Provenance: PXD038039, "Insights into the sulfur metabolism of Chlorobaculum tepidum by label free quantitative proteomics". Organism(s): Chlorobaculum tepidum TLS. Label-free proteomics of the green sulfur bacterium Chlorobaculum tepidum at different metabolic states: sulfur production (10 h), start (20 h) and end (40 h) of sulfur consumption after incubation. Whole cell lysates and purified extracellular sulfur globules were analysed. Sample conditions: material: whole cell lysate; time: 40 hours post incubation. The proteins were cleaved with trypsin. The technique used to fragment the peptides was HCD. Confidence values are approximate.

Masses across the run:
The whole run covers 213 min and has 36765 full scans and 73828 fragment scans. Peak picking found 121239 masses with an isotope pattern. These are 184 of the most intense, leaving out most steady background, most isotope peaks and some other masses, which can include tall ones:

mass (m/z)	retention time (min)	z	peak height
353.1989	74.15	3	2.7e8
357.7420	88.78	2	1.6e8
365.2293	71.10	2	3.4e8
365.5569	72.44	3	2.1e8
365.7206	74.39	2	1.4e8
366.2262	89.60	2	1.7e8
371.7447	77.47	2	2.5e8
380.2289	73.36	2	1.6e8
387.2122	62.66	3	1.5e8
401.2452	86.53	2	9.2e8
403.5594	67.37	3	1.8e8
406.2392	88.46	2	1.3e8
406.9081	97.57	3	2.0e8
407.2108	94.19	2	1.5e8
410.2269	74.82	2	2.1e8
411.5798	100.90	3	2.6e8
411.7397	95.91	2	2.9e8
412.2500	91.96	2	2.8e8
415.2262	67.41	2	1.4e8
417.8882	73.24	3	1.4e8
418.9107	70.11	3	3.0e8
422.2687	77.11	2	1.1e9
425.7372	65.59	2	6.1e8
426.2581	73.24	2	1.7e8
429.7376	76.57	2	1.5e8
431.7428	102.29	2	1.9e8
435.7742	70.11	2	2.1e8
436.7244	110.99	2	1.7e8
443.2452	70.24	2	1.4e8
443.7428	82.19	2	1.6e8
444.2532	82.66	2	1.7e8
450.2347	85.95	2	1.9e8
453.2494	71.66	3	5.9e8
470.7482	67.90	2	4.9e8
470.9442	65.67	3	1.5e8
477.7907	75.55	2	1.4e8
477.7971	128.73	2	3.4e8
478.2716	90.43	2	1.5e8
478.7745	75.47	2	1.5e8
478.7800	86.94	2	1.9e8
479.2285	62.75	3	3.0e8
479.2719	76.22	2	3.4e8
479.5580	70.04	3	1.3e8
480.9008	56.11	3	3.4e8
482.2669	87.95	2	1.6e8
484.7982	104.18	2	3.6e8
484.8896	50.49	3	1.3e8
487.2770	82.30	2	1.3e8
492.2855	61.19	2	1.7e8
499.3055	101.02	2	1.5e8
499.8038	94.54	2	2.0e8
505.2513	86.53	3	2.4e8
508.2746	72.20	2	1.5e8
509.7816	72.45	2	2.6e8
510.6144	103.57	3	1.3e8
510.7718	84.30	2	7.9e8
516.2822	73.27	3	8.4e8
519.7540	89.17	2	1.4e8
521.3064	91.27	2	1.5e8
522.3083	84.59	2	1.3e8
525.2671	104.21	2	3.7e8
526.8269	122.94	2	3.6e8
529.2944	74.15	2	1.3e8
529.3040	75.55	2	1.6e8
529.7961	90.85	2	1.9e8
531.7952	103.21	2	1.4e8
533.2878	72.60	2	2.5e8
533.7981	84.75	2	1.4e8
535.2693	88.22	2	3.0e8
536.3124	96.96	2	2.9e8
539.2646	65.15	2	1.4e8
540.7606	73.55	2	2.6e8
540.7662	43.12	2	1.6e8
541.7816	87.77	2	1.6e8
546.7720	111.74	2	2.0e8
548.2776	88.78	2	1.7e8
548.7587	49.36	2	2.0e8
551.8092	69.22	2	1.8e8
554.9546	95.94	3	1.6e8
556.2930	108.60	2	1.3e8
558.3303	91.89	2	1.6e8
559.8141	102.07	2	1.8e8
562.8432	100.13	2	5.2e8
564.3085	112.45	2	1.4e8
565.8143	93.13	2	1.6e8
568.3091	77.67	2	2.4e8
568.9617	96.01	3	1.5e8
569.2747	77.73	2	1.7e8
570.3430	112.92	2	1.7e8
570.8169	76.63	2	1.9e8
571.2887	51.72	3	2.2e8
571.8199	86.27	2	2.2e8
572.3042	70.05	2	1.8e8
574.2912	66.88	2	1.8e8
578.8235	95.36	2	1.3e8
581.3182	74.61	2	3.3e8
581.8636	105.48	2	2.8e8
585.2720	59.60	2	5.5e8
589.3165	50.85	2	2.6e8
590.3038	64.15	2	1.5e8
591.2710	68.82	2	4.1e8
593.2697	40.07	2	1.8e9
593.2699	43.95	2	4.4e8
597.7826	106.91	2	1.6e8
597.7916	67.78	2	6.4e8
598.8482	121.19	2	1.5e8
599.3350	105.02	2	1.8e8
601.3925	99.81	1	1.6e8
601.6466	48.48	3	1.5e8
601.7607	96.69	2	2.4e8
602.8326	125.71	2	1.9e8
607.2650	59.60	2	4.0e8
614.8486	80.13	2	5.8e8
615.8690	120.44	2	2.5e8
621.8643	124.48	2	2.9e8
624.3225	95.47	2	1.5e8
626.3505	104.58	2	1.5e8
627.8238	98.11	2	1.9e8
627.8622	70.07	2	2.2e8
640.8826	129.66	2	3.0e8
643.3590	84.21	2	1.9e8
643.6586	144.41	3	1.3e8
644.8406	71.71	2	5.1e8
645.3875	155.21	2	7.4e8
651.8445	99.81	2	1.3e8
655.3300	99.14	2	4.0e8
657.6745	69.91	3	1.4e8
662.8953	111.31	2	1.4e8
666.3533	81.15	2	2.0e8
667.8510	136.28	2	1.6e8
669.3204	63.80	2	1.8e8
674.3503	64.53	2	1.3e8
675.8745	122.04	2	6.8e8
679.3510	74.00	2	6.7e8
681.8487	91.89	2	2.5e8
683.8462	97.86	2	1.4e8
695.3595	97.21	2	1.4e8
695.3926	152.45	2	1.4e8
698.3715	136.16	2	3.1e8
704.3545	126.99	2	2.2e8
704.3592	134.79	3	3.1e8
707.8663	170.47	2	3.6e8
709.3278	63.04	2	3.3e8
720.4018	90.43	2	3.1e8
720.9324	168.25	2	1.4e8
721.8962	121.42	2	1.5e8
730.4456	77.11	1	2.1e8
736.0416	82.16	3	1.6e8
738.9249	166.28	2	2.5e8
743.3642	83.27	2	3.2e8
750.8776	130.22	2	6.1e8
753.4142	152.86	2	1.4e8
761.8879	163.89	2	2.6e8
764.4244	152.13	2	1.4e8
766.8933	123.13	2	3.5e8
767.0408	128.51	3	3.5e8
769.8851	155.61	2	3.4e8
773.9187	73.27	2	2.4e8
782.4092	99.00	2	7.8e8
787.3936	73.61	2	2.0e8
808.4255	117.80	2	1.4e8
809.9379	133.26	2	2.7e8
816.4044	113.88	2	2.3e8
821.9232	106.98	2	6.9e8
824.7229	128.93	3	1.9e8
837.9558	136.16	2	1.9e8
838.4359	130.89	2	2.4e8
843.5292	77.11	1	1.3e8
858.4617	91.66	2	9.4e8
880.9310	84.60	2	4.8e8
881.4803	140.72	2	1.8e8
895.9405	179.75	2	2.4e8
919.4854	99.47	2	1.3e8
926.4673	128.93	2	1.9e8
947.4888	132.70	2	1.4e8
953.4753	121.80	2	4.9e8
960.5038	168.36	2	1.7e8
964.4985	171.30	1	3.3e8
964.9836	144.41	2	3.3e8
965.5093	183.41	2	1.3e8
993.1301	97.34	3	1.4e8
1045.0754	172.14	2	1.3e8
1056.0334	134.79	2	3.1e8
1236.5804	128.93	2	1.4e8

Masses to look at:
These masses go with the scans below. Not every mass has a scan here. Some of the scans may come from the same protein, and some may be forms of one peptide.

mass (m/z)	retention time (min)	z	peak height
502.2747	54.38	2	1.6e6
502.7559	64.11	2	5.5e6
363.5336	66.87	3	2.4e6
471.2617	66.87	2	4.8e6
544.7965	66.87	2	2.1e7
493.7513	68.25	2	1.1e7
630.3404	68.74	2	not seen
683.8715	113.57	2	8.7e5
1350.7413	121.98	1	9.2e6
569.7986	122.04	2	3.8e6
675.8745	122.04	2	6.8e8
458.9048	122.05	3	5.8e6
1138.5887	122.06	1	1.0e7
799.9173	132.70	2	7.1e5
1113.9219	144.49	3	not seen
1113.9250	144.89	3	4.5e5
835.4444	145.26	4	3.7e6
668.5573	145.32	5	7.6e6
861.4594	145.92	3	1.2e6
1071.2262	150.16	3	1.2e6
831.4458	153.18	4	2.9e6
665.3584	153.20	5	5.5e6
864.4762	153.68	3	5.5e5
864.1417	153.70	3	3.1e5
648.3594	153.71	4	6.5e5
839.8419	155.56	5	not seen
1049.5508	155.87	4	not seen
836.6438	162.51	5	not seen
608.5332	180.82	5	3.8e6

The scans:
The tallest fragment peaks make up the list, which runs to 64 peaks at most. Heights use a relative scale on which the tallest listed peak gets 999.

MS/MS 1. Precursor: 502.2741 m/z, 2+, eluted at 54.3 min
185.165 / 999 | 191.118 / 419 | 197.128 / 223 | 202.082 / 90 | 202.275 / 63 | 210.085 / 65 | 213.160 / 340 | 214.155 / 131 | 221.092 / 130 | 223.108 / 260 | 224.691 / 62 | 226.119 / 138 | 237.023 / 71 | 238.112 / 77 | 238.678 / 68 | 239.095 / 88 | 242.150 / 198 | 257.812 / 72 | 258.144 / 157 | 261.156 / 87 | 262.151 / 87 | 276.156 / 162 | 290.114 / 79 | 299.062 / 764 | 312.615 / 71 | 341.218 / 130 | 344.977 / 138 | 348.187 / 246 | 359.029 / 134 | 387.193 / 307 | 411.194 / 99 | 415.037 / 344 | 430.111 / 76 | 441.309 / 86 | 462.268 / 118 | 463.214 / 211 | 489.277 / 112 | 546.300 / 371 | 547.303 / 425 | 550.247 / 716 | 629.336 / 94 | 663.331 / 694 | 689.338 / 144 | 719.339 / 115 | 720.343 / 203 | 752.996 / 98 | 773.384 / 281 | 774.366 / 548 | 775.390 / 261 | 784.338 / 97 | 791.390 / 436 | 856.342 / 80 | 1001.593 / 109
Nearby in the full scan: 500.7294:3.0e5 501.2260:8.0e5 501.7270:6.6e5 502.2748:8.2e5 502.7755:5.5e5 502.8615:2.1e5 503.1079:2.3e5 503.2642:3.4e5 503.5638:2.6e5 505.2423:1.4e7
Assignments: 261.156 y2 +NK; 348.187 y3 +S; 463.214 y4 +D; 550.247 y5 +S; 663.331 y6 +I; 791.390 y7 +Q; 213.160 b2 +VL; 341.218 b3 +Q; 223.108 y4-H2O++; 773.384 y7-H2O; 774.366 y7-NH3; 387.193 y7-H2O++; 185.165 a2; 202.082 internal-SN; 214.155 internal-LQ-CO; 242.150 internal-LQ
Best match: VLQISDSNK
Est. probability: 99%

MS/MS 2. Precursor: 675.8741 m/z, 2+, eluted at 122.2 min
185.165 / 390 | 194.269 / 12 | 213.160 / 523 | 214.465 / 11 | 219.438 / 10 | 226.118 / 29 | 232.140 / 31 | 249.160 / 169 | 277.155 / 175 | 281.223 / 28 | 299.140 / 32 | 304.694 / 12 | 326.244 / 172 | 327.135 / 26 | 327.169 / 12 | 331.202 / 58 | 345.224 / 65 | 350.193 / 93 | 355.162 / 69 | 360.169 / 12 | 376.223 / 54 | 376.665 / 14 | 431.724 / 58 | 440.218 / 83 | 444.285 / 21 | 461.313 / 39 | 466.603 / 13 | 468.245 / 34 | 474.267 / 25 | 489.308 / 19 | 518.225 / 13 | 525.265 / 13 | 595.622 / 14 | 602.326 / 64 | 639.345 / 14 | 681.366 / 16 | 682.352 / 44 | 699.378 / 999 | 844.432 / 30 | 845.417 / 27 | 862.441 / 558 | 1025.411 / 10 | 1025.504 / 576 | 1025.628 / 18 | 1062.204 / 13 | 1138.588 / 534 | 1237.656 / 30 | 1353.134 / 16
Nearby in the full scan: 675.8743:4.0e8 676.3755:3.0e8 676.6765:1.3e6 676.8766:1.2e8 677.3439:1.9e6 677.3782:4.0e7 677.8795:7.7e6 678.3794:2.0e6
Assignments: 232.140 y2 +GR; 345.224 y3 +I; 474.267 y4 +E; 602.326 y5 +Q; 699.378 y6 +P; 350.193 y6++; 862.441 y7 +Y; 431.724 y7++; 1025.504 y8 +Y; 1138.588 y9 +L; 1237.656 y10 +V; 213.160 b2 +LV; 326.244 b3 +L; 489.308 b4 +Y; 681.366 y6-H2O; 682.352 y6-NH3; 844.432 y7-H2O; 845.417 y7-NH3; 185.165 a2; 461.313 a4; 226.118 internal-PQ; 249.160 internal-LY-CO; 277.155 internal-LY; 299.140 internal-YY-CO; 327.135 internal-YY; 355.162 internal-PQE; 376.223 internal-VLY; 440.218 internal-LYY; 468.245 internal-PQEI; 518.225 internal-YPQE; 525.265 internal-PQEIG
Best match: LVLYYPQEIGR
Est. probability: 99%

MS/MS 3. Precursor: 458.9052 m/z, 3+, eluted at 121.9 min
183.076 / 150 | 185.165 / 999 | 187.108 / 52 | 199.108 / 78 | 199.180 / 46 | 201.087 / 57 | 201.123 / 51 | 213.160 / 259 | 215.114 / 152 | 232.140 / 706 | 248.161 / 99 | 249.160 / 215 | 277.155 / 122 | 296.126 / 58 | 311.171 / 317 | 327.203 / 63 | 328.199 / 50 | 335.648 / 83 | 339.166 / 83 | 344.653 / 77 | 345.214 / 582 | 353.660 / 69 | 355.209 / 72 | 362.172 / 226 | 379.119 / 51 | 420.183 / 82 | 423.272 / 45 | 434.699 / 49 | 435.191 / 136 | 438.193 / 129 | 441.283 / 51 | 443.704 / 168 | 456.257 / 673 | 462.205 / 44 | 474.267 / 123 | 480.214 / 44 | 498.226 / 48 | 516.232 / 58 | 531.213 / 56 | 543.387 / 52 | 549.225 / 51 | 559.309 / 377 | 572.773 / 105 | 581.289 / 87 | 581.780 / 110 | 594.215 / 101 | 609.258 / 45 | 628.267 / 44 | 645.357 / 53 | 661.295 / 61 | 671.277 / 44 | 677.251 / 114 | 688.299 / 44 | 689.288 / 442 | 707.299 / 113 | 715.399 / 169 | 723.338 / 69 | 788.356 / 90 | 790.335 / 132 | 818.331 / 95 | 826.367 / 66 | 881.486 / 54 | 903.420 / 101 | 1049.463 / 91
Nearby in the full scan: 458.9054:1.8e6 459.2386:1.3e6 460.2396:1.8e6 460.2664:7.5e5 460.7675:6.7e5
Against scan 2, the neutral mass is about 23.96 Da heavier. Shared peaks include that scan's b2 and y2. Moved by the same mass, divided by the ion's charge: scan 2's y4 to 498.226, y6 to 723.338, y6++ to 362.172, y7++ to 443.704, y8 to 1049.463.
Assignments: 232.140 y2 +GR; 498.226 y4 +E[+23.9581]I; 723.338 y6 +PQ; 362.172 y6++; 443.704 y7++ +Y; 1049.463 y8 +Y; 581.780 y9++ +L; 213.160 b2 +LV; 215.114 y2-NH3; 328.199 y3-NH3; 480.214 y4-H2O; 609.258 y5-NH3; 353.660 y6-NH3++; 434.699 y7-H2O++; 435.191 y7-NH3++; 516.232 y8-H2O++; 572.773 y9-H2O++; 185.165 a2; 379.119 internal-PQE[+23.9581]; 549.225 internal-PQE[+23.9581]IG
Best match: LVLYYPQEIGR and an aluminium ion in place of three protons (+23.958 Da), position not fixed by the fragments
Est. probability: 90%

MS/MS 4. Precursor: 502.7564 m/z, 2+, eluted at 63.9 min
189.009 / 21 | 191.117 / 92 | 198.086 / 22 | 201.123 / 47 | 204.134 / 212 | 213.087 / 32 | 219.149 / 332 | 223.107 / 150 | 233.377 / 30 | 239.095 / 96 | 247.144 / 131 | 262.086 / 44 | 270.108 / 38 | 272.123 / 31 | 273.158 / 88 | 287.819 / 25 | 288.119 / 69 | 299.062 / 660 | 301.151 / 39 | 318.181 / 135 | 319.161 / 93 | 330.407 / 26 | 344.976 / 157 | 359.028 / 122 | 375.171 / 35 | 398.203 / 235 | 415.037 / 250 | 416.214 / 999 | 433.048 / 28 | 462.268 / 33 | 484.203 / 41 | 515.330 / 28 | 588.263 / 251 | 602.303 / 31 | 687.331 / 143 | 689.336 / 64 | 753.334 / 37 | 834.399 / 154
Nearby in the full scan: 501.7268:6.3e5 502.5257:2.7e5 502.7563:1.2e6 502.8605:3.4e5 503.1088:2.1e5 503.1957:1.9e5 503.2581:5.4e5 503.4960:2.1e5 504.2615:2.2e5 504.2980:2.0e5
Assignments: 204.134 y2 +GK; 319.161 y3 +N[+0.9840]; 416.214 y4 +P; 588.263 y6 +GD; 687.331 y7 +V; 834.399 y8 +F; 318.181 b3 +AVF; 301.151 y3-H2O; 398.203 y4-H2O; 270.108 internal-GDP; 272.123 internal-VGD
Best match: AVFVGDPN[+0.9840]GK
Est. probability: 99%

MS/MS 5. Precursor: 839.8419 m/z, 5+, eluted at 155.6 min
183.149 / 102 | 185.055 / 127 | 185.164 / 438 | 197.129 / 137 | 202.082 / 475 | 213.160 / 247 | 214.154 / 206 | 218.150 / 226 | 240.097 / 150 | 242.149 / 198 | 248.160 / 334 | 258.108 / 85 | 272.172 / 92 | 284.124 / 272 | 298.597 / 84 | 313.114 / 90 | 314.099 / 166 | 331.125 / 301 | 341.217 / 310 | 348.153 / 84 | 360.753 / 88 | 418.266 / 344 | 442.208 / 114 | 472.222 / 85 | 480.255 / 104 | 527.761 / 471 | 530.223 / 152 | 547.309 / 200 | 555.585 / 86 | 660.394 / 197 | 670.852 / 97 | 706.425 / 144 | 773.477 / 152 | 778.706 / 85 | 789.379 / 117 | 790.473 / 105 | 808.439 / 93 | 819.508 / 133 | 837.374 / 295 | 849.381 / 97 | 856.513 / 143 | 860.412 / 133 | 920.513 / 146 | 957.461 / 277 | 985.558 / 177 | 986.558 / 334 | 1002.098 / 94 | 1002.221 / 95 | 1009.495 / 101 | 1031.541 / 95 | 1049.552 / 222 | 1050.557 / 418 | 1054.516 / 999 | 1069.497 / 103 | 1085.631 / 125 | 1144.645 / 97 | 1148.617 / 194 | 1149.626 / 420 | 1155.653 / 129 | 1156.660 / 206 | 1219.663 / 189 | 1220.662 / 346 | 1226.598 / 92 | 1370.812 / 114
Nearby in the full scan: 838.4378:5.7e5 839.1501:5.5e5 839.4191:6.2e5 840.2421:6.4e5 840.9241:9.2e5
Assignments: 218.150 y2 +AK; 789.379 y7; 860.412 y8 +A; 957.461 y9 +P; 1054.516 y10 +P; 527.761 y10++; 213.160 b2 +VL; 341.217 b3 +Q; 185.164 a2; 284.124 internal-PAD; 480.255 internal-KDHV
Best match: VLQISDSNKVAM[+15.9949]PADWPNNLLIKDHVIIPPANNVEDAK
Est. probability: 60%
Alternatives: other 40%
Likely interfering peptide: SNEQAVEM[+15.9949]ILEGITK (2+, m/z 839.42): 202.082 b2; 248.160 y2; 331.125 b3; 418.266 y4; 530.223 b5; 547.309 y5; 660.394 y6; 773.477 y7; 920.513 y8; 1049.552 y9; 1148.617 y10; 1219.663 y11

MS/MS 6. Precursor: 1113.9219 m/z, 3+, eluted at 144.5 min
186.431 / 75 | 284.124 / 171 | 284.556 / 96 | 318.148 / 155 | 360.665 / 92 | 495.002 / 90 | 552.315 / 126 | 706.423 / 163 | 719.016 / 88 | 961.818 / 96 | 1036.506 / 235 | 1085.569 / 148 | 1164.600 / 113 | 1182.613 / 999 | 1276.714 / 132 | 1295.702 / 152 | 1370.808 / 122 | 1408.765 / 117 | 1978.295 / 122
Assignments: 1085.569 y10; 1182.613 y11 +P; 1295.702 y12 +I; 1408.765 y13 +I; 1276.714 y23++; 318.148 b3 +VAM[+15.9949]; 1164.600 y11-H2O; 284.124 internal-PAD; 552.315 internal-PNNLL
Best match: VAM[+15.9949]PADWPNNLLIKDHVIIPPANNVEDAKK with an M+1 precursor
Est. probability: 60%
Alternatives: other 40%

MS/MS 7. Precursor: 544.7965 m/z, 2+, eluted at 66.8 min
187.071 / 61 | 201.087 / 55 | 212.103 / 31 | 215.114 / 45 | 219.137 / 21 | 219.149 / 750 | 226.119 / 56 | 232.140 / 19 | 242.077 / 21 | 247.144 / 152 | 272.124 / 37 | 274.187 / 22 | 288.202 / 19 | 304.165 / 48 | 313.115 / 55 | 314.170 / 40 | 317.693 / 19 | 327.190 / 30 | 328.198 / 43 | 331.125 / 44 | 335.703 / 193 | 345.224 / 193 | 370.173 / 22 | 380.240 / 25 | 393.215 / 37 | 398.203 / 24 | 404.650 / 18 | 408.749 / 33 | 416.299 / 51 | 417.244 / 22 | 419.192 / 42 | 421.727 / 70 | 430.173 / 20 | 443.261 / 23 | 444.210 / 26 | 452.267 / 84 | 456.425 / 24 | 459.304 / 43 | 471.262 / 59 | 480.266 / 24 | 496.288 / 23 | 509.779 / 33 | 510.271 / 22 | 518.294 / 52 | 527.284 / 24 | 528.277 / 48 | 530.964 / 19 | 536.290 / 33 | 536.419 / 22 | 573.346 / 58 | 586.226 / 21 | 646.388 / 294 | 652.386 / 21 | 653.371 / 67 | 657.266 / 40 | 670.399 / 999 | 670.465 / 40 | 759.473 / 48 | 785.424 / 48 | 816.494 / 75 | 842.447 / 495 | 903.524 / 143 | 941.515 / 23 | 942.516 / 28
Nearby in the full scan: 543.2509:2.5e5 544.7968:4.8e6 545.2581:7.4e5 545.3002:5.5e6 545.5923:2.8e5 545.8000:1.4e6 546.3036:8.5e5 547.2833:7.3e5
Assignments: 274.187 y2 +VR; 459.304 y4 +GK; 573.346 y5 +N; 670.399 y6 +P; 335.703 y6++; 785.424 y7 +D; 393.215 y7++; 842.447 y8 +G; 421.727 y8++; 941.515 y9 +V; 471.262 y9++; 247.144 b2 +FV; 304.165 b3 +G; 419.192 b4 +D; 653.371 y6-NH3; 327.190 y6-NH3++; 219.149 a2; 212.103 internal-PN; 272.124 internal-VGD; 496.288 internal-PNGKV
Best match: FVGDPNGKVR
Est. probability: 99%

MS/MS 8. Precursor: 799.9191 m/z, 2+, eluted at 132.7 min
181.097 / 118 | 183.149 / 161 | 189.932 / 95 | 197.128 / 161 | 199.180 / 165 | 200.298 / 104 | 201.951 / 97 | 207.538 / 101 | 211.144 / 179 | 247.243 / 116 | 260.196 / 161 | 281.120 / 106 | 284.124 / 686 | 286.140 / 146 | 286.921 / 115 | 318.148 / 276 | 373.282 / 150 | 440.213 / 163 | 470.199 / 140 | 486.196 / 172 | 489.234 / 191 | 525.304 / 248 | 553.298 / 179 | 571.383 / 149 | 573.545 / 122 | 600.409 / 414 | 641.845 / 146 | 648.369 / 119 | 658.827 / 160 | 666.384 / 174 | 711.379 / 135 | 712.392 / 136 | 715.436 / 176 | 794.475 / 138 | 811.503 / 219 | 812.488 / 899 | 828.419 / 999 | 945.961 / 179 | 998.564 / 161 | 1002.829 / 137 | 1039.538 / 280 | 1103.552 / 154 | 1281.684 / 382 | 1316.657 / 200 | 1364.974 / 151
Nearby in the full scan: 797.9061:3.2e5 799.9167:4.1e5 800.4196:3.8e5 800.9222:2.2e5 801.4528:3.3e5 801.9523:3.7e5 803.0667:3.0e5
Assignments: 260.196 y2 +IK; 373.282 y3 +L; 600.409 y5 +NL; 715.436 y6 +N[+0.9840]; 812.488 y7 +P; 998.564 y8 +W; 1281.684 y11 +PAD; 318.148 b3 +VAM[+15.9949]; 284.124 internal-PAD; 440.213 internal-PN[+0.9840]NL; 553.298 internal-PN[+0.9840]NLL; 666.384 internal-PN[+0.9840]NLLI
Best match: VAM[+15.9949]PADWPN[+0.9840]NLLIK
Est. probability: 95%

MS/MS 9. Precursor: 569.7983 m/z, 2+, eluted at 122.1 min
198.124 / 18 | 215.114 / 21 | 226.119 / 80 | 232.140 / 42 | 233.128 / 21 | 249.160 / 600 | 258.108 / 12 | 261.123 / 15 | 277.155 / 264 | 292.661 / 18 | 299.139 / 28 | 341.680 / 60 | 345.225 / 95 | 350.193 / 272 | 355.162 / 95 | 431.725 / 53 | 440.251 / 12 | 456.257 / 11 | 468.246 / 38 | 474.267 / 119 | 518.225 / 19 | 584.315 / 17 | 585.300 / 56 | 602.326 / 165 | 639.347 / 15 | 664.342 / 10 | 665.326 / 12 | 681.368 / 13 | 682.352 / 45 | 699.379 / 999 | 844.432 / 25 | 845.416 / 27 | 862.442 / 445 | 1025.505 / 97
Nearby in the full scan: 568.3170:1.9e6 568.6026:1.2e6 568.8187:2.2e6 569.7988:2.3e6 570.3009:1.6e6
Compared with scan 2, the neutral mass is about 212.15 Da lighter. The two peak together, so the shorter may have broken off the longer in the ion source. The peaks in common include scan 2's y3, y4, y5, y6, y6++, y7, y7++ and y8. Shifted by that mass: scan 2's b4 to 277.155 (b2 here).
Assignments: 232.140 y2 +GR; 345.225 y3 +I; 474.267 y4 +E; 602.326 y5 +Q; 699.379 y6 +P; 350.193 y6++; 862.442 y7 +Y; 431.725 y7++; 1025.505 y8 +Y; 277.155 b2 +LY; 665.326 b5 +YPQ; 215.114 y2-NH3; 456.257 y4-H2O; 584.315 y5-H2O; 585.300 y5-NH3; 292.661 y5-H2O++; 681.368 y6-H2O; 682.352 y6-NH3; 341.680 y6-NH3++; 844.432 y7-H2O; 845.416 y7-NH3; 249.160 a2; 198.124 internal-PQ-CO; 226.119 internal-PQ; 233.128 internal-YP-CO; 258.108 internal-QE; 261.123 internal-YP; 355.162 internal-PQE; 468.246 internal-PQEI; 518.225 internal-YPQE
Best match: LYYPQEIGR
Est. probability: 99%

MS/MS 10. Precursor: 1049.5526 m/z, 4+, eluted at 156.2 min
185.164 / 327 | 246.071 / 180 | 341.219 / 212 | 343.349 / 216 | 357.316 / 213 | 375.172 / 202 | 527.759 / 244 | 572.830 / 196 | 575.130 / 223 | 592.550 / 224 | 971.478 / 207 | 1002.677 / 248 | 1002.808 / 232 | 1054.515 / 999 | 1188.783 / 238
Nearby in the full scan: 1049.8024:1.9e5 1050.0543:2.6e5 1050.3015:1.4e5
Assignments: 1054.515 y10; 527.759 y10++; 341.219 b3 +VLQ; 185.164 a2
Best match: VLQISDSNKVAM[+15.9949]PADWPNNLLIKDHVIIPPANNVEDAK
Est. probability: 60%
Alternatives: other 40%

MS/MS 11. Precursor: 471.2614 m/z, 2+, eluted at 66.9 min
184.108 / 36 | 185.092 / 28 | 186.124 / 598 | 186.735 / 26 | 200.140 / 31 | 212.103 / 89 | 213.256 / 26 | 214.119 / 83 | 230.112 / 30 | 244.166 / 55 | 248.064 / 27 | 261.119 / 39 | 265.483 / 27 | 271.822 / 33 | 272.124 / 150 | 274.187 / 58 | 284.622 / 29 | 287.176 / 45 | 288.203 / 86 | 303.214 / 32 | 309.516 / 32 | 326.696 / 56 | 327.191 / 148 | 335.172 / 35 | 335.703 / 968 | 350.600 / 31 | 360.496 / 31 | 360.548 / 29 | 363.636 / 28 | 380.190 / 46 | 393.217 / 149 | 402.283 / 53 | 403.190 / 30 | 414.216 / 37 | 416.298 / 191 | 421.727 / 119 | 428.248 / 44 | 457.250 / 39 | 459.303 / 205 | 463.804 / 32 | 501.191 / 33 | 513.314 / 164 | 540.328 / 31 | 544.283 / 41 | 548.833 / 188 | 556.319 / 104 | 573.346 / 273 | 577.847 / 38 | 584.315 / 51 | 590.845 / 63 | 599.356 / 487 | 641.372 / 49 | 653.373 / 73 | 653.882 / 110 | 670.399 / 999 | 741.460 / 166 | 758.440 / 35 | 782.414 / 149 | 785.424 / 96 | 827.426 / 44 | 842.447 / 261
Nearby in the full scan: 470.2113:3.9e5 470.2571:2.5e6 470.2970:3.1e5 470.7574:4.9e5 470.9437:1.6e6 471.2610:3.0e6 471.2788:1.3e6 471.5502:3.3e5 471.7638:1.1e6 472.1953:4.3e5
Against scan 7, this peptide measures about 147.07 Da lighter. The two peak together, so the shorter may have broken off the longer in the ion source. Recurring here: that scan's y4, y5, y6, y6++, y7, y7++, y8 and y8++. Moved by the same mass: that scan's b4 to 272.124 (b3 here).
Assignments: 274.187 y2 +VR; 402.283 y3 +K; 459.303 y4 +G; 573.346 y5 +N; 287.176 y5++; 670.399 y6 +P; 335.703 y6++; 785.424 y7 +D; 393.217 y7++; 842.447 y8 +G; 421.727 y8++; 272.124 b3 +VGD; 556.319 y5-NH3; 653.373 y6-NH3; 327.191 y6-NH3++; 184.108 internal-PN-CO; 186.124 internal-GK; 212.103 internal-PN
Best match: VGDPNGKVR
Est. probability: 99%

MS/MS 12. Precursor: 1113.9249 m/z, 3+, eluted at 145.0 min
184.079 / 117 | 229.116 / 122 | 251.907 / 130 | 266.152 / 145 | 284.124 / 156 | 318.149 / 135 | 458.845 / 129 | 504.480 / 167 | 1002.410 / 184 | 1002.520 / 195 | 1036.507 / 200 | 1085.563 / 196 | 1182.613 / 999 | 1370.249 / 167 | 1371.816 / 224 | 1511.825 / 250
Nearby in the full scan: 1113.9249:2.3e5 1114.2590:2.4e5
Assignments: 1085.563 y10; 1182.613 y11 +P; 318.149 b3 +VAM[+15.9949]; 266.152 internal-PPA; 284.124 internal-PAD
Best match: VAM[+15.9949]PADWPNNLLIKDHVIIPPANNVEDAKK with an M+1 precursor
Est. probability: 45%
Alternatives: VAM[+15.9949]PADWPNN[+0.9840]LLIKDHVIIPPANNVEDAKK 5%; VAM[+15.9949]PADWPN[+0.9840]NLLIKDHVIIPPANNVEDAKK 5%; other 45%

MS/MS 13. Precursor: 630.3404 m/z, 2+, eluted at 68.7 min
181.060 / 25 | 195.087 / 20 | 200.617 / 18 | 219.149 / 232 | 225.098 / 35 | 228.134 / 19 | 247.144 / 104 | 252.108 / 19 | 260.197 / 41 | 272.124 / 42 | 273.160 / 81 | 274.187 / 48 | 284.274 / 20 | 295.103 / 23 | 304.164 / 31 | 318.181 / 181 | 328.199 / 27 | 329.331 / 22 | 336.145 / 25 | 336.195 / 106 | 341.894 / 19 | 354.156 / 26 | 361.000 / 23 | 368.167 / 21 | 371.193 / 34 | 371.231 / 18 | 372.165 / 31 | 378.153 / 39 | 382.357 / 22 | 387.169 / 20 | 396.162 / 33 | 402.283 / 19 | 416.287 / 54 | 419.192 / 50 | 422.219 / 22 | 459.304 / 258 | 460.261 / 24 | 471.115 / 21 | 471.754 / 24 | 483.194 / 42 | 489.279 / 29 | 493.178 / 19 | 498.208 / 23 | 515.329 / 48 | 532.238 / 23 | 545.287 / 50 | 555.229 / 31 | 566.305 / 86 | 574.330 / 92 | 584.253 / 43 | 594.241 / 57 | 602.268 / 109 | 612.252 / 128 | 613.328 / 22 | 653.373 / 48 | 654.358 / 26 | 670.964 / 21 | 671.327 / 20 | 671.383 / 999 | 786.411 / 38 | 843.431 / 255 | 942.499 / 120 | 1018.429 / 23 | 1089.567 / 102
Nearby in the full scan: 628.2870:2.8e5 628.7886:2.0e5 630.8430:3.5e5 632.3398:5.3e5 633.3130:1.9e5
Compared with scan 4, this peptide measures about 255.17 Da heavier. Recurring here: scan 4's b3. Shifted by that mass: scan 4's y2 to 459.304 (y4 here), y3 to 574.330 (y5 here), y4 to 671.383 (y6 here), y6 to 843.431 (y8 here), y7 to 942.499 (y9 here).
Assignments: 274.187 y2 +VR; 402.283 y3 +K; 459.304 y4 +G; 574.330 y5 +N[+0.9840]; 671.383 y6 +P; 336.195 y6++; 786.411 y7 +D; 843.431 y8 +G; 422.219 y8++; 942.499 y9 +V; 471.754 y9++; 1089.567 y10 +F; 545.287 y10++; 318.181 b3 +AVF; 654.358 y6-NH3; 219.149 internal-VF-CO; 247.144 internal-VF; 272.124 internal-VGD; 304.164 internal-FVG; 419.192 internal-FVGD
Best match: AVFVGDPN[+0.9840]GKVR
Est. probability: 99%

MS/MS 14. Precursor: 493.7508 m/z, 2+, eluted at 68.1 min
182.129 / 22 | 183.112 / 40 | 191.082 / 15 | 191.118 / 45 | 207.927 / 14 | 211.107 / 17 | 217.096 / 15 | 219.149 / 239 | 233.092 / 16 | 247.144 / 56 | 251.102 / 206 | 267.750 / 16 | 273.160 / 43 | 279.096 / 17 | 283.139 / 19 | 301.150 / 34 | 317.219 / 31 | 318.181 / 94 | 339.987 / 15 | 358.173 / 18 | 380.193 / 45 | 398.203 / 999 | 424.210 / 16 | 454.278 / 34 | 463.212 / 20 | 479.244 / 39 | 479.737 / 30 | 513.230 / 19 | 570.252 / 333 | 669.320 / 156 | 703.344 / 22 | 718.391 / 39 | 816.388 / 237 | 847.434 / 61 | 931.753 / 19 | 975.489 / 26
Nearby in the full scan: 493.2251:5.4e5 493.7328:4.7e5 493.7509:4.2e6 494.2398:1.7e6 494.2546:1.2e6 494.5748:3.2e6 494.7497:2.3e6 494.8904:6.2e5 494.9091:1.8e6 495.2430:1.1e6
Compared with scan 4, the neutral mass is about 18.01 Da lighter. Shared peaks include that scan's b3. Shifted by that mass: scan 4's y3 to 301.150, y4 to 398.203, y6 to 570.252, y7 to 669.320, y8 to 816.388.
Assignments: 301.150 y3 +N[-17.0265]GK; 398.203 y4 +P; 513.230 y5 +D; 570.252 y6 +G; 669.320 y7 +V; 816.388 y8 +F; 318.181 b3 +AVF; 283.139 y3-H2O; 380.193 y4-H2O; 219.149 internal-VF-CO; 247.144 internal-VF
Best match: AVFVGDPN[-17.0265]GK
Est. probability: 75%
Alternatives: other 25%

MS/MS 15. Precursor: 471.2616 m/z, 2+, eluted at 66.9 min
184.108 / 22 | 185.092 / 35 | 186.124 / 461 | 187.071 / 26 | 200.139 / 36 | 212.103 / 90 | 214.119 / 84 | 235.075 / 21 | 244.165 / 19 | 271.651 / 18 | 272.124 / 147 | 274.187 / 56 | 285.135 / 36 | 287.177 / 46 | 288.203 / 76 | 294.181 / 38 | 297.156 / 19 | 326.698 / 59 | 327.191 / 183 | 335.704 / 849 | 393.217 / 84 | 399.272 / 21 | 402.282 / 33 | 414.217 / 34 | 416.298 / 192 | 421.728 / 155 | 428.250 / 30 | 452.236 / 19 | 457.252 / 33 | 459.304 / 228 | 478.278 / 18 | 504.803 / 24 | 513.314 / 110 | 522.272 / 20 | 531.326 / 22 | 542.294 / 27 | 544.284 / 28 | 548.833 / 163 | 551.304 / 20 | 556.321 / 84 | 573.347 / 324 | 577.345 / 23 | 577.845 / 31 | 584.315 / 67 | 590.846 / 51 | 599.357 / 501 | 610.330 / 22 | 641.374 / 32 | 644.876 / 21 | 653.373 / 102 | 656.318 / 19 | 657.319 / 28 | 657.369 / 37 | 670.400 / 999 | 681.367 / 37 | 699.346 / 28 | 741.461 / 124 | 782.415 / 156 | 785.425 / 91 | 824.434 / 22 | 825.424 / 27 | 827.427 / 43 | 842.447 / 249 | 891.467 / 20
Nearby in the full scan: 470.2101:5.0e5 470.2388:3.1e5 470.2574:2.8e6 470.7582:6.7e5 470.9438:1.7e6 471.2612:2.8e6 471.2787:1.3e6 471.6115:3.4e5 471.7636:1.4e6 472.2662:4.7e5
The same precursor as scan 11 and at about the same time. The peaks in common include that scan's y5, y5++, y6, y6++, y7, y7++, y8 and y8++.
Assignments: 274.187 y2 +VR; 402.282 y3 +K; 459.304 y4 +G; 573.347 y5 +N; 287.177 y5++; 670.400 y6 +P; 335.704 y6++; 785.425 y7 +D; 393.217 y7++; 842.447 y8 +G; 421.728 y8++; 272.124 b3 +VGD; 556.321 y5-NH3; 653.373 y6-NH3; 327.191 y6-NH3++; 824.434 y8-H2O; 825.424 y8-NH3; 184.108 internal-PN-CO; 186.124 internal-GK; 212.103 internal-PN
Best match: VGDPNGKVR
Est. probability: 99%

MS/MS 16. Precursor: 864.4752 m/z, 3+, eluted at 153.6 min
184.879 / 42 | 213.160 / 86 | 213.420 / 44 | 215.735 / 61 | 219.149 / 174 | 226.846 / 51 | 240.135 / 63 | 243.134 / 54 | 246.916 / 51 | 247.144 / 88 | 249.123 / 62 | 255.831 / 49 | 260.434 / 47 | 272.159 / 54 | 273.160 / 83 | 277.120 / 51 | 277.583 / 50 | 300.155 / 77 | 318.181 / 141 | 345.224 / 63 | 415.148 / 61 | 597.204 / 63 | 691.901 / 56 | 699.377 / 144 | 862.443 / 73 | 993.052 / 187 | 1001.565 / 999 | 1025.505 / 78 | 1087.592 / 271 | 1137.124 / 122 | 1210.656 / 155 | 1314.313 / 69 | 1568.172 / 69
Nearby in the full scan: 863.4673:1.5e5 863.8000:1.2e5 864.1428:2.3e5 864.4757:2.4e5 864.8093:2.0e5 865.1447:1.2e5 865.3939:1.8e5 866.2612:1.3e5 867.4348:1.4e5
Assignments: 345.224 y3 +IGR; 699.377 y6 +PQE; 862.443 y7 +Y; 1025.505 y8 +Y; 1001.565 y17++; 1087.592 y19++ +GD; 1137.124 y20++ +V; 1210.656 y21++ +F; 318.181 b3 +AVF; 993.052 y17-NH3++; 213.160 internal-LV; 219.149 internal-VF-CO; 243.134 internal-EI; 247.144 internal-VF; 300.155 internal-EIG
Best match: AVFVGDPNGKVRLVLYYPQEIGR with an M+1 precursor
Est. probability: 90%

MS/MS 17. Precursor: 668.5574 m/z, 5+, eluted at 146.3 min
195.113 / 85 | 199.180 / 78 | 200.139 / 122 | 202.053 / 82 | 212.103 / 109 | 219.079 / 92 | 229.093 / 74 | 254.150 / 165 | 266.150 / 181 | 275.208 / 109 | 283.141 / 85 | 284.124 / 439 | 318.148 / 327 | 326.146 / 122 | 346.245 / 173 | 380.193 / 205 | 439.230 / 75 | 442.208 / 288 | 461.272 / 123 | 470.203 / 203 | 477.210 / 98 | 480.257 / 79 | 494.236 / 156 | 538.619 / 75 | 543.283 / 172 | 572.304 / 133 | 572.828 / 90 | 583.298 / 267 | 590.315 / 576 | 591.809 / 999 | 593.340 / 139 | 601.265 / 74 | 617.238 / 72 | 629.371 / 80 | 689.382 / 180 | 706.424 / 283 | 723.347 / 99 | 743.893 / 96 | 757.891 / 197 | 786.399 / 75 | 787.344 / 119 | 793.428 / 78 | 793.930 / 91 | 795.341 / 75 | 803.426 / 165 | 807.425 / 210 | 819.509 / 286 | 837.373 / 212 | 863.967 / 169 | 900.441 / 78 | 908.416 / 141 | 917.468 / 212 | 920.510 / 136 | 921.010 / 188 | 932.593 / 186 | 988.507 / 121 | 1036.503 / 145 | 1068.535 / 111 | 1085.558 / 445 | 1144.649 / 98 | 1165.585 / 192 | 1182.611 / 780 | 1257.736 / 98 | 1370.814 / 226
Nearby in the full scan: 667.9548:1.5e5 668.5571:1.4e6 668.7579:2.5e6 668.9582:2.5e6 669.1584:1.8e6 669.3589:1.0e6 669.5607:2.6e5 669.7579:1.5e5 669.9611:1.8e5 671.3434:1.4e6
Assignments: 275.208 y2 +KK; 346.245 y3 +A; 461.272 y4 +D; 590.315 y5 +E; 689.382 y6 +V; 803.426 y7 +N; 917.468 y8 +N; 988.507 y9 +A; 1085.558 y10 +P; 543.283 y10++; 1182.611 y11 +P; 591.809 y11++; 318.148 b3 +VAM[+15.9949]; 601.265 b6 +PAD; 787.344 b7 +W; 572.304 y5-H2O; 786.399 y7-NH3; 900.441 y8-NH3; 1068.535 y10-NH3; 1165.585 y11-NH3; 583.298 y11-NH3++; 254.150 b3-CH4SO; 723.347 b7-CH4SO; 195.113 internal-PP; 200.139 internal-AK; 212.103 internal-PN; 219.079 internal-AM[+15.9949]; 229.093 internal-NN; 266.150 internal-PPA; 283.141 internal-PAN; 284.124 internal-PAD; 326.146 internal-PNN; 380.193 internal-PPAN; 439.230 internal-PNNL; 470.203 internal-PADW; 480.257 internal-KDHV; 494.236 internal-PPANN
Best match: VAM[+15.9949]PADWPNNLLIKDHVIIPPANNVEDAKK
Est. probability: 90%

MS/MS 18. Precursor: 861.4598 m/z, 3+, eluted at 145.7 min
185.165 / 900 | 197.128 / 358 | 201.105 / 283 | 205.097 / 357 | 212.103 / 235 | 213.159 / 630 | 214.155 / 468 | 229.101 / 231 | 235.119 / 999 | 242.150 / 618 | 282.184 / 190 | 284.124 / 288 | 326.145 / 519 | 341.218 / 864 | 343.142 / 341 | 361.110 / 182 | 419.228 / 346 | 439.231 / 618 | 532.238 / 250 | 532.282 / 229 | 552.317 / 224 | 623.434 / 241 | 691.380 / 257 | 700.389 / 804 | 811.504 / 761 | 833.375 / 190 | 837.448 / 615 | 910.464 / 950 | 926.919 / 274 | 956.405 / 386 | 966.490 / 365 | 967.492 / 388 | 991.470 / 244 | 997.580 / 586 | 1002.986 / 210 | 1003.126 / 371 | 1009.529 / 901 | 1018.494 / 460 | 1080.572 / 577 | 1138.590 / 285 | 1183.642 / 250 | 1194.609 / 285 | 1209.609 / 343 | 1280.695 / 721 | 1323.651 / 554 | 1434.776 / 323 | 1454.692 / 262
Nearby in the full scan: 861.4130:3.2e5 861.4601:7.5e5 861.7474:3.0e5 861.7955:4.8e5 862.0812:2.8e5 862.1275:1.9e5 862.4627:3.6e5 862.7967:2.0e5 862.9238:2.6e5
Assignments: 811.504 y7; 997.580 y8 +W; 1183.642 y10 +AD; 1280.695 y11 +P; 213.159 b2 +VL; 341.218 b3 +Q; 1434.776 y13-CH4SO; 185.165 a2; 284.124 internal-PAD; 326.145 internal-PNN; 439.231 internal-PNNL; 552.317 internal-PNNLL
Best match: VLQISDSNKVAM[+15.9949]PADWPNNLLIK
Est. probability: 90%

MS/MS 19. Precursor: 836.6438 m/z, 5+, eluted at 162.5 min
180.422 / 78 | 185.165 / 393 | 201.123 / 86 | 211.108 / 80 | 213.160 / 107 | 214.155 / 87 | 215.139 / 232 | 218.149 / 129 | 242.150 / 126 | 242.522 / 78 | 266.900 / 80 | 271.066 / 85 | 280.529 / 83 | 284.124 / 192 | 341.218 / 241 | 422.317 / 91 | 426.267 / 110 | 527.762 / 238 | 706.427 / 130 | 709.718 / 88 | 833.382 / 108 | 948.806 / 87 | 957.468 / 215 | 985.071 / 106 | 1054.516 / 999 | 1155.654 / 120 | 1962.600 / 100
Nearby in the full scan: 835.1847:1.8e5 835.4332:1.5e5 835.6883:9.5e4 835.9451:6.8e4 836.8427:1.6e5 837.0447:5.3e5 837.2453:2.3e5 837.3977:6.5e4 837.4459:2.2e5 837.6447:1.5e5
Assignments: 218.149 y2 +AK; 957.468 y9; 1054.516 y10 +P; 527.762 y10++; 213.160 b2 +VL; 341.218 b3 +Q; 201.123 y2-NH3; 185.165 a2; 214.155 internal-LQ-CO; 242.150 internal-LQ; 284.124 internal-PAD
Best match: VLQISDSNKVAMPADWPNNLLIKDHVIIPPANNVEDAK
Est. probability: 60%
Alternatives: other 40%

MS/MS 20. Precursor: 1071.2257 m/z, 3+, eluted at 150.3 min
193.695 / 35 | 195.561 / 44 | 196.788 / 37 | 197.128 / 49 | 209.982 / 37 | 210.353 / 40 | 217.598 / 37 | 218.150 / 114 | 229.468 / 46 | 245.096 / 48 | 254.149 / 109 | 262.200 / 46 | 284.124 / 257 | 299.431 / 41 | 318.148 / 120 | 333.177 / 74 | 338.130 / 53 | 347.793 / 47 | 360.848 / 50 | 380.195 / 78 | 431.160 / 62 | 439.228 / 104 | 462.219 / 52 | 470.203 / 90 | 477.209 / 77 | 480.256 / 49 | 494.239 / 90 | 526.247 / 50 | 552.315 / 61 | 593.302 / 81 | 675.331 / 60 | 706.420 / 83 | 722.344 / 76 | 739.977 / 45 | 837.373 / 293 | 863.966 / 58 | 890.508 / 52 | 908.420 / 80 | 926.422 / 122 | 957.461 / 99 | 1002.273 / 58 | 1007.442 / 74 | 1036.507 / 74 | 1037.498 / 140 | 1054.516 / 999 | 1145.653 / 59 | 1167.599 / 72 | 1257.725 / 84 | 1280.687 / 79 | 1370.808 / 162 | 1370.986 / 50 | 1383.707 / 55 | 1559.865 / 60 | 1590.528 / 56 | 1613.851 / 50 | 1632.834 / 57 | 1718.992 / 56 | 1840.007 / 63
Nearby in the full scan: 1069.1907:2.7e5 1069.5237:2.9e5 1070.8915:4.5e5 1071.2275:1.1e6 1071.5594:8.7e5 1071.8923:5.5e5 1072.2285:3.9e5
Assignments: 218.150 y2 +AK; 333.177 y3 +D; 462.219 y4 +E; 675.331 y6 +NV; 957.461 y9 +PAN; 1054.516 y10 +P; 1167.599 y11 +I; 1280.687 y12 +I; 318.148 b3 +VAM[+15.9949]; 1036.507 y10-H2O; 1037.498 y10-NH3; 254.149 b3-CH4SO; 284.124 internal-PAD; 380.195 internal-PPAN; 431.160 internal-M[+15.9949]PAD; 439.228 internal-PNNL; 470.203 internal-PADW; 480.256 internal-KDHV; 494.239 internal-PPANN; 552.315 internal-PNNLL; 593.302 internal-PPANNV
Best match: VAM[+15.9949]PADWPNNLLIKDHVIIPPANNVEDAK with an M+1 precursor
Est. probability: 85%
Alternatives: other 15%

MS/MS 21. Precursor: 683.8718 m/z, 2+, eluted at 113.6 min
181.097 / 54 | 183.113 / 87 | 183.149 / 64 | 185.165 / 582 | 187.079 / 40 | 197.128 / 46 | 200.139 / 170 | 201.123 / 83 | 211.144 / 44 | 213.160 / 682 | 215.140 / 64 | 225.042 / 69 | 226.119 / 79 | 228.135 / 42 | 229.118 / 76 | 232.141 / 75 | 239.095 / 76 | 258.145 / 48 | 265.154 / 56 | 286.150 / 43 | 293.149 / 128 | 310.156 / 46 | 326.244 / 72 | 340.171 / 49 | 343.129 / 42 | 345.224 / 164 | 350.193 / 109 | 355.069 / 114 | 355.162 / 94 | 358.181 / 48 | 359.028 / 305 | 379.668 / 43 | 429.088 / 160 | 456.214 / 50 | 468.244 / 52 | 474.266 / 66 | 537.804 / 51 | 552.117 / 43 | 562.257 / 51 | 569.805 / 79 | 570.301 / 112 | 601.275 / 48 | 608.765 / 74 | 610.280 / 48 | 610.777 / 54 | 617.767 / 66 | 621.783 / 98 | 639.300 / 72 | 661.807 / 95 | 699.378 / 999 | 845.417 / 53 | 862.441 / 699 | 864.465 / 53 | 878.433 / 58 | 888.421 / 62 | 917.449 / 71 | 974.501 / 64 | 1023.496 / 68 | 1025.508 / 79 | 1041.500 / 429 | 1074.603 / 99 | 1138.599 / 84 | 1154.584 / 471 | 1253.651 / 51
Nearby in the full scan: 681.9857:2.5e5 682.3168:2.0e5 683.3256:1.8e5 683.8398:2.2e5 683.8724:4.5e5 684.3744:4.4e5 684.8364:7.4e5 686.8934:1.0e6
Assignments: no assignments
Best match: no peptide assigned

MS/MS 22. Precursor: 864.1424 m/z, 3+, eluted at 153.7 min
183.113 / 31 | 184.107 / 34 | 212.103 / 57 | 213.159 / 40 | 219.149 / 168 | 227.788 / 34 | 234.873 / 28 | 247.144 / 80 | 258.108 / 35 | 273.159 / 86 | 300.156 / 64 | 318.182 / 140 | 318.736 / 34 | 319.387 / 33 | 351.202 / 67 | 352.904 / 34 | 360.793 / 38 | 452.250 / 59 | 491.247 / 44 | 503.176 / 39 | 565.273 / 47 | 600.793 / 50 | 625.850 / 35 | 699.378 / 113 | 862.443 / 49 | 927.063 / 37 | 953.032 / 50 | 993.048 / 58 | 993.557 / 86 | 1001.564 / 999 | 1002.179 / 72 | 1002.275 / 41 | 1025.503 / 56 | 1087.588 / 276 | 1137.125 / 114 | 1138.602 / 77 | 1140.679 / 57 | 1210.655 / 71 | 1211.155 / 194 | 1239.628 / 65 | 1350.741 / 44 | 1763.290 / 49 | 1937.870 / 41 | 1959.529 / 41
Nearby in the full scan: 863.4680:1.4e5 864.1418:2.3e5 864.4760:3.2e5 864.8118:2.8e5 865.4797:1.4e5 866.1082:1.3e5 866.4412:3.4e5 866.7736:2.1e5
Relative to scan 2, this peptide measures about 1239.67 Da heavier. Shared peaks include scan 2's y6, y7 and y8.
Assignments: 699.378 y6; 862.443 y7 +Y; 1025.503 y8 +Y; 1350.741 y11 +LVL; 953.032 y16++; 1001.564 y17++ +P; 1087.588 y19++ +GD; 1137.125 y20++ +V; 1210.655 y21++ +F; 318.182 b3 +AVF; 993.048 y17-NH3++; 184.107 internal-PN-CO; 212.103 internal-PN; 213.159 internal-LV; 219.149 internal-VF-CO; 247.144 internal-VF; 258.108 internal-QE; 300.156 internal-EIG; 993.557 y17-NH3++ 13C; 1211.155 y21++ 13C
Best match: AVFVGDPNGKVRLVLYYPQEIGR
Est. probability: 90%

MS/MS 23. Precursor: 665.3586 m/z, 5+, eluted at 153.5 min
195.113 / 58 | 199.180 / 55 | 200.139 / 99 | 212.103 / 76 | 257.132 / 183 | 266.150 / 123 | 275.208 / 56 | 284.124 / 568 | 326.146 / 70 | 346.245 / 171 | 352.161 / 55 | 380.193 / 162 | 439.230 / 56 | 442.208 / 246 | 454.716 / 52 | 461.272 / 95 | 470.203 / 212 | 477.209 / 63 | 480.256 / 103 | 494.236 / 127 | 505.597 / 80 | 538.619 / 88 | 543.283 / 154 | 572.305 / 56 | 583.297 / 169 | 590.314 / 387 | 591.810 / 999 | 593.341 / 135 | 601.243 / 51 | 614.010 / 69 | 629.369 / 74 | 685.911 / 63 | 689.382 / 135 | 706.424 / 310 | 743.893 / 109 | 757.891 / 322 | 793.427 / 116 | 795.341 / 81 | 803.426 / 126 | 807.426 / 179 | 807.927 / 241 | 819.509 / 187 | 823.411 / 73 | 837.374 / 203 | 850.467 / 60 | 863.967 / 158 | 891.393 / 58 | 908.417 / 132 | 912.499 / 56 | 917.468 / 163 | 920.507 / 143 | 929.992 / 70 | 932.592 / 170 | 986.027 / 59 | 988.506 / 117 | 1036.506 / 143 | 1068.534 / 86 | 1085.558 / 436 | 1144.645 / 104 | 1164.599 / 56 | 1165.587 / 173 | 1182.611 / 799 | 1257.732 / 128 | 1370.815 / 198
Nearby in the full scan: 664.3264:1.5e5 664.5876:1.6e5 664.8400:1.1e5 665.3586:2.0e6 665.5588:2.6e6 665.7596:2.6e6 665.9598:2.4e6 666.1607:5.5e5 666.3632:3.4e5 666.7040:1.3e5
Against scan 17, the neutral mass is about 15.99 Da lighter. The peaks in common include that scan's y6, y7, y8, y9, y10, y10++, y11 and y11++.
Assignments: 275.208 y2 +KK; 346.245 y3 +A; 461.272 y4 +D; 590.314 y5 +E; 689.382 y6 +V; 803.426 y7 +N; 917.468 y8 +N; 988.506 y9 +A; 1085.558 y10 +P; 543.283 y10++; 1182.611 y11 +P; 591.810 y11++; 572.305 y5-H2O; 1068.534 y10-NH3; 1164.599 y11-H2O; 1165.587 y11-NH3; 583.297 y11-NH3++; 195.113 internal-PP; 200.139 internal-AK; 212.103 internal-PN; 266.150 internal-PPA; 284.124 internal-PAD; 326.146 internal-PNN; 352.161 internal-DHV; 380.193 internal-PPAN; 439.230 internal-PNNL; 470.203 internal-PADW; 480.256 internal-KDHV; 494.236 internal-PPANN
Best match: VAMPADWPNNLLIKDHVIIPPANNVEDAKK
Est. probability: 90%

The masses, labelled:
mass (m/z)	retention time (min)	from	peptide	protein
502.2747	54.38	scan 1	VLQISDSNK	CT1747
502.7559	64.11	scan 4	AVFVGDPN[+0.9840]GK	CT1747
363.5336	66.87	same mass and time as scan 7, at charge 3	FVGDPNGKVR	CT1747
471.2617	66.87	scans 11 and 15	VGDPNGKVR	CT1747
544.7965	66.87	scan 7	FVGDPNGKVR	CT1747
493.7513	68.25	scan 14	AVFVGDPN[-17.0265]GK (uncertain)	CT1747, if the peptide is right
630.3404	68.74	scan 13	AVFVGDPN[+0.9840]GKVR	CT1747
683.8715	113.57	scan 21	not assigned	-
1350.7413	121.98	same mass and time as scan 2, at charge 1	LVLYYPQEIGR	CT1747
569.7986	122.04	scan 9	LYYPQEIGR	CT1747
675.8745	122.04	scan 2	LVLYYPQEIGR	CT1747
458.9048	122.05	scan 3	LVLYYPQEIGR with an aluminium ion in place of three protons (+23.958 Da) (unlocalised)	CT1747
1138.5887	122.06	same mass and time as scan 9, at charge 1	LYYPQEIGR	CT1747
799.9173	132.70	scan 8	VAM[+15.9949]PADWPN[+0.9840]NLLIK	CT1747
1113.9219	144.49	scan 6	VAM[+15.9949]PADWPNNLLIKDHVIIPPANNVEDAKK with an M+1 precursor (uncertain)	CT1747, if the peptide is right
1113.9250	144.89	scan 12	VAM[+15.9949]PADWPNNLLIKDHVIIPPANNVEDAKK with an M+1 precursor (only a guess)	CT1747, if the peptide is right
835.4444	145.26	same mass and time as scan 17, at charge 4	VAM[+15.9949]PADWPNNLLIKDHVIIPPANNVEDAKK	CT1747
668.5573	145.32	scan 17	VAM[+15.9949]PADWPNNLLIKDHVIIPPANNVEDAKK	CT1747
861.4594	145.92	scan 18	VLQISDSNKVAM[+15.9949]PADWPNNLLIK	CT1747
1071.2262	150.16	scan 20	VAM[+15.9949]PADWPNNLLIKDHVIIPPANNVEDAK with an M+1 precursor	CT1747
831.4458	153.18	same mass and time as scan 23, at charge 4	VAMPADWPNNLLIKDHVIIPPANNVEDAKK	CT1747
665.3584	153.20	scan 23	VAMPADWPNNLLIKDHVIIPPANNVEDAKK	CT1747
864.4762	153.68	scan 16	AVFVGDPNGKVRLVLYYPQEIGR with an M+1 precursor	CT1747
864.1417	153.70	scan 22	AVFVGDPNGKVRLVLYYPQEIGR	CT1747
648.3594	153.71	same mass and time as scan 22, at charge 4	AVFVGDPNGKVRLVLYYPQEIGR	CT1747
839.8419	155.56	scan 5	VLQISDSNKVAM[+15.9949]PADWPNNLLIKDHVIIPPANNVEDAK (uncertain)	CT1747, if the peptide is right
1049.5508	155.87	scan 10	VLQISDSNKVAM[+15.9949]PADWPNNLLIKDHVIIPPANNVEDAK (uncertain)	CT1747, if the peptide is right
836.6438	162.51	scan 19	VLQISDSNKVAMPADWPNNLLIKDHVIIPPANNVEDAK (uncertain)	CT1747, if the peptide is right
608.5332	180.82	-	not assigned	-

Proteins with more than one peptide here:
- Scans 1, 2, 3, 4, 7, 8, 9, 11, 13, 15, 16, 17, 18, 20, 22 and 23: 12 peptides of Peroxiredoxin (CT1747, Q8KBN8). These scans cover residues 120-142 and 153-191 of its 211 residues. Scans 5, 6, 10, 12, 14 and 19 may belong here too.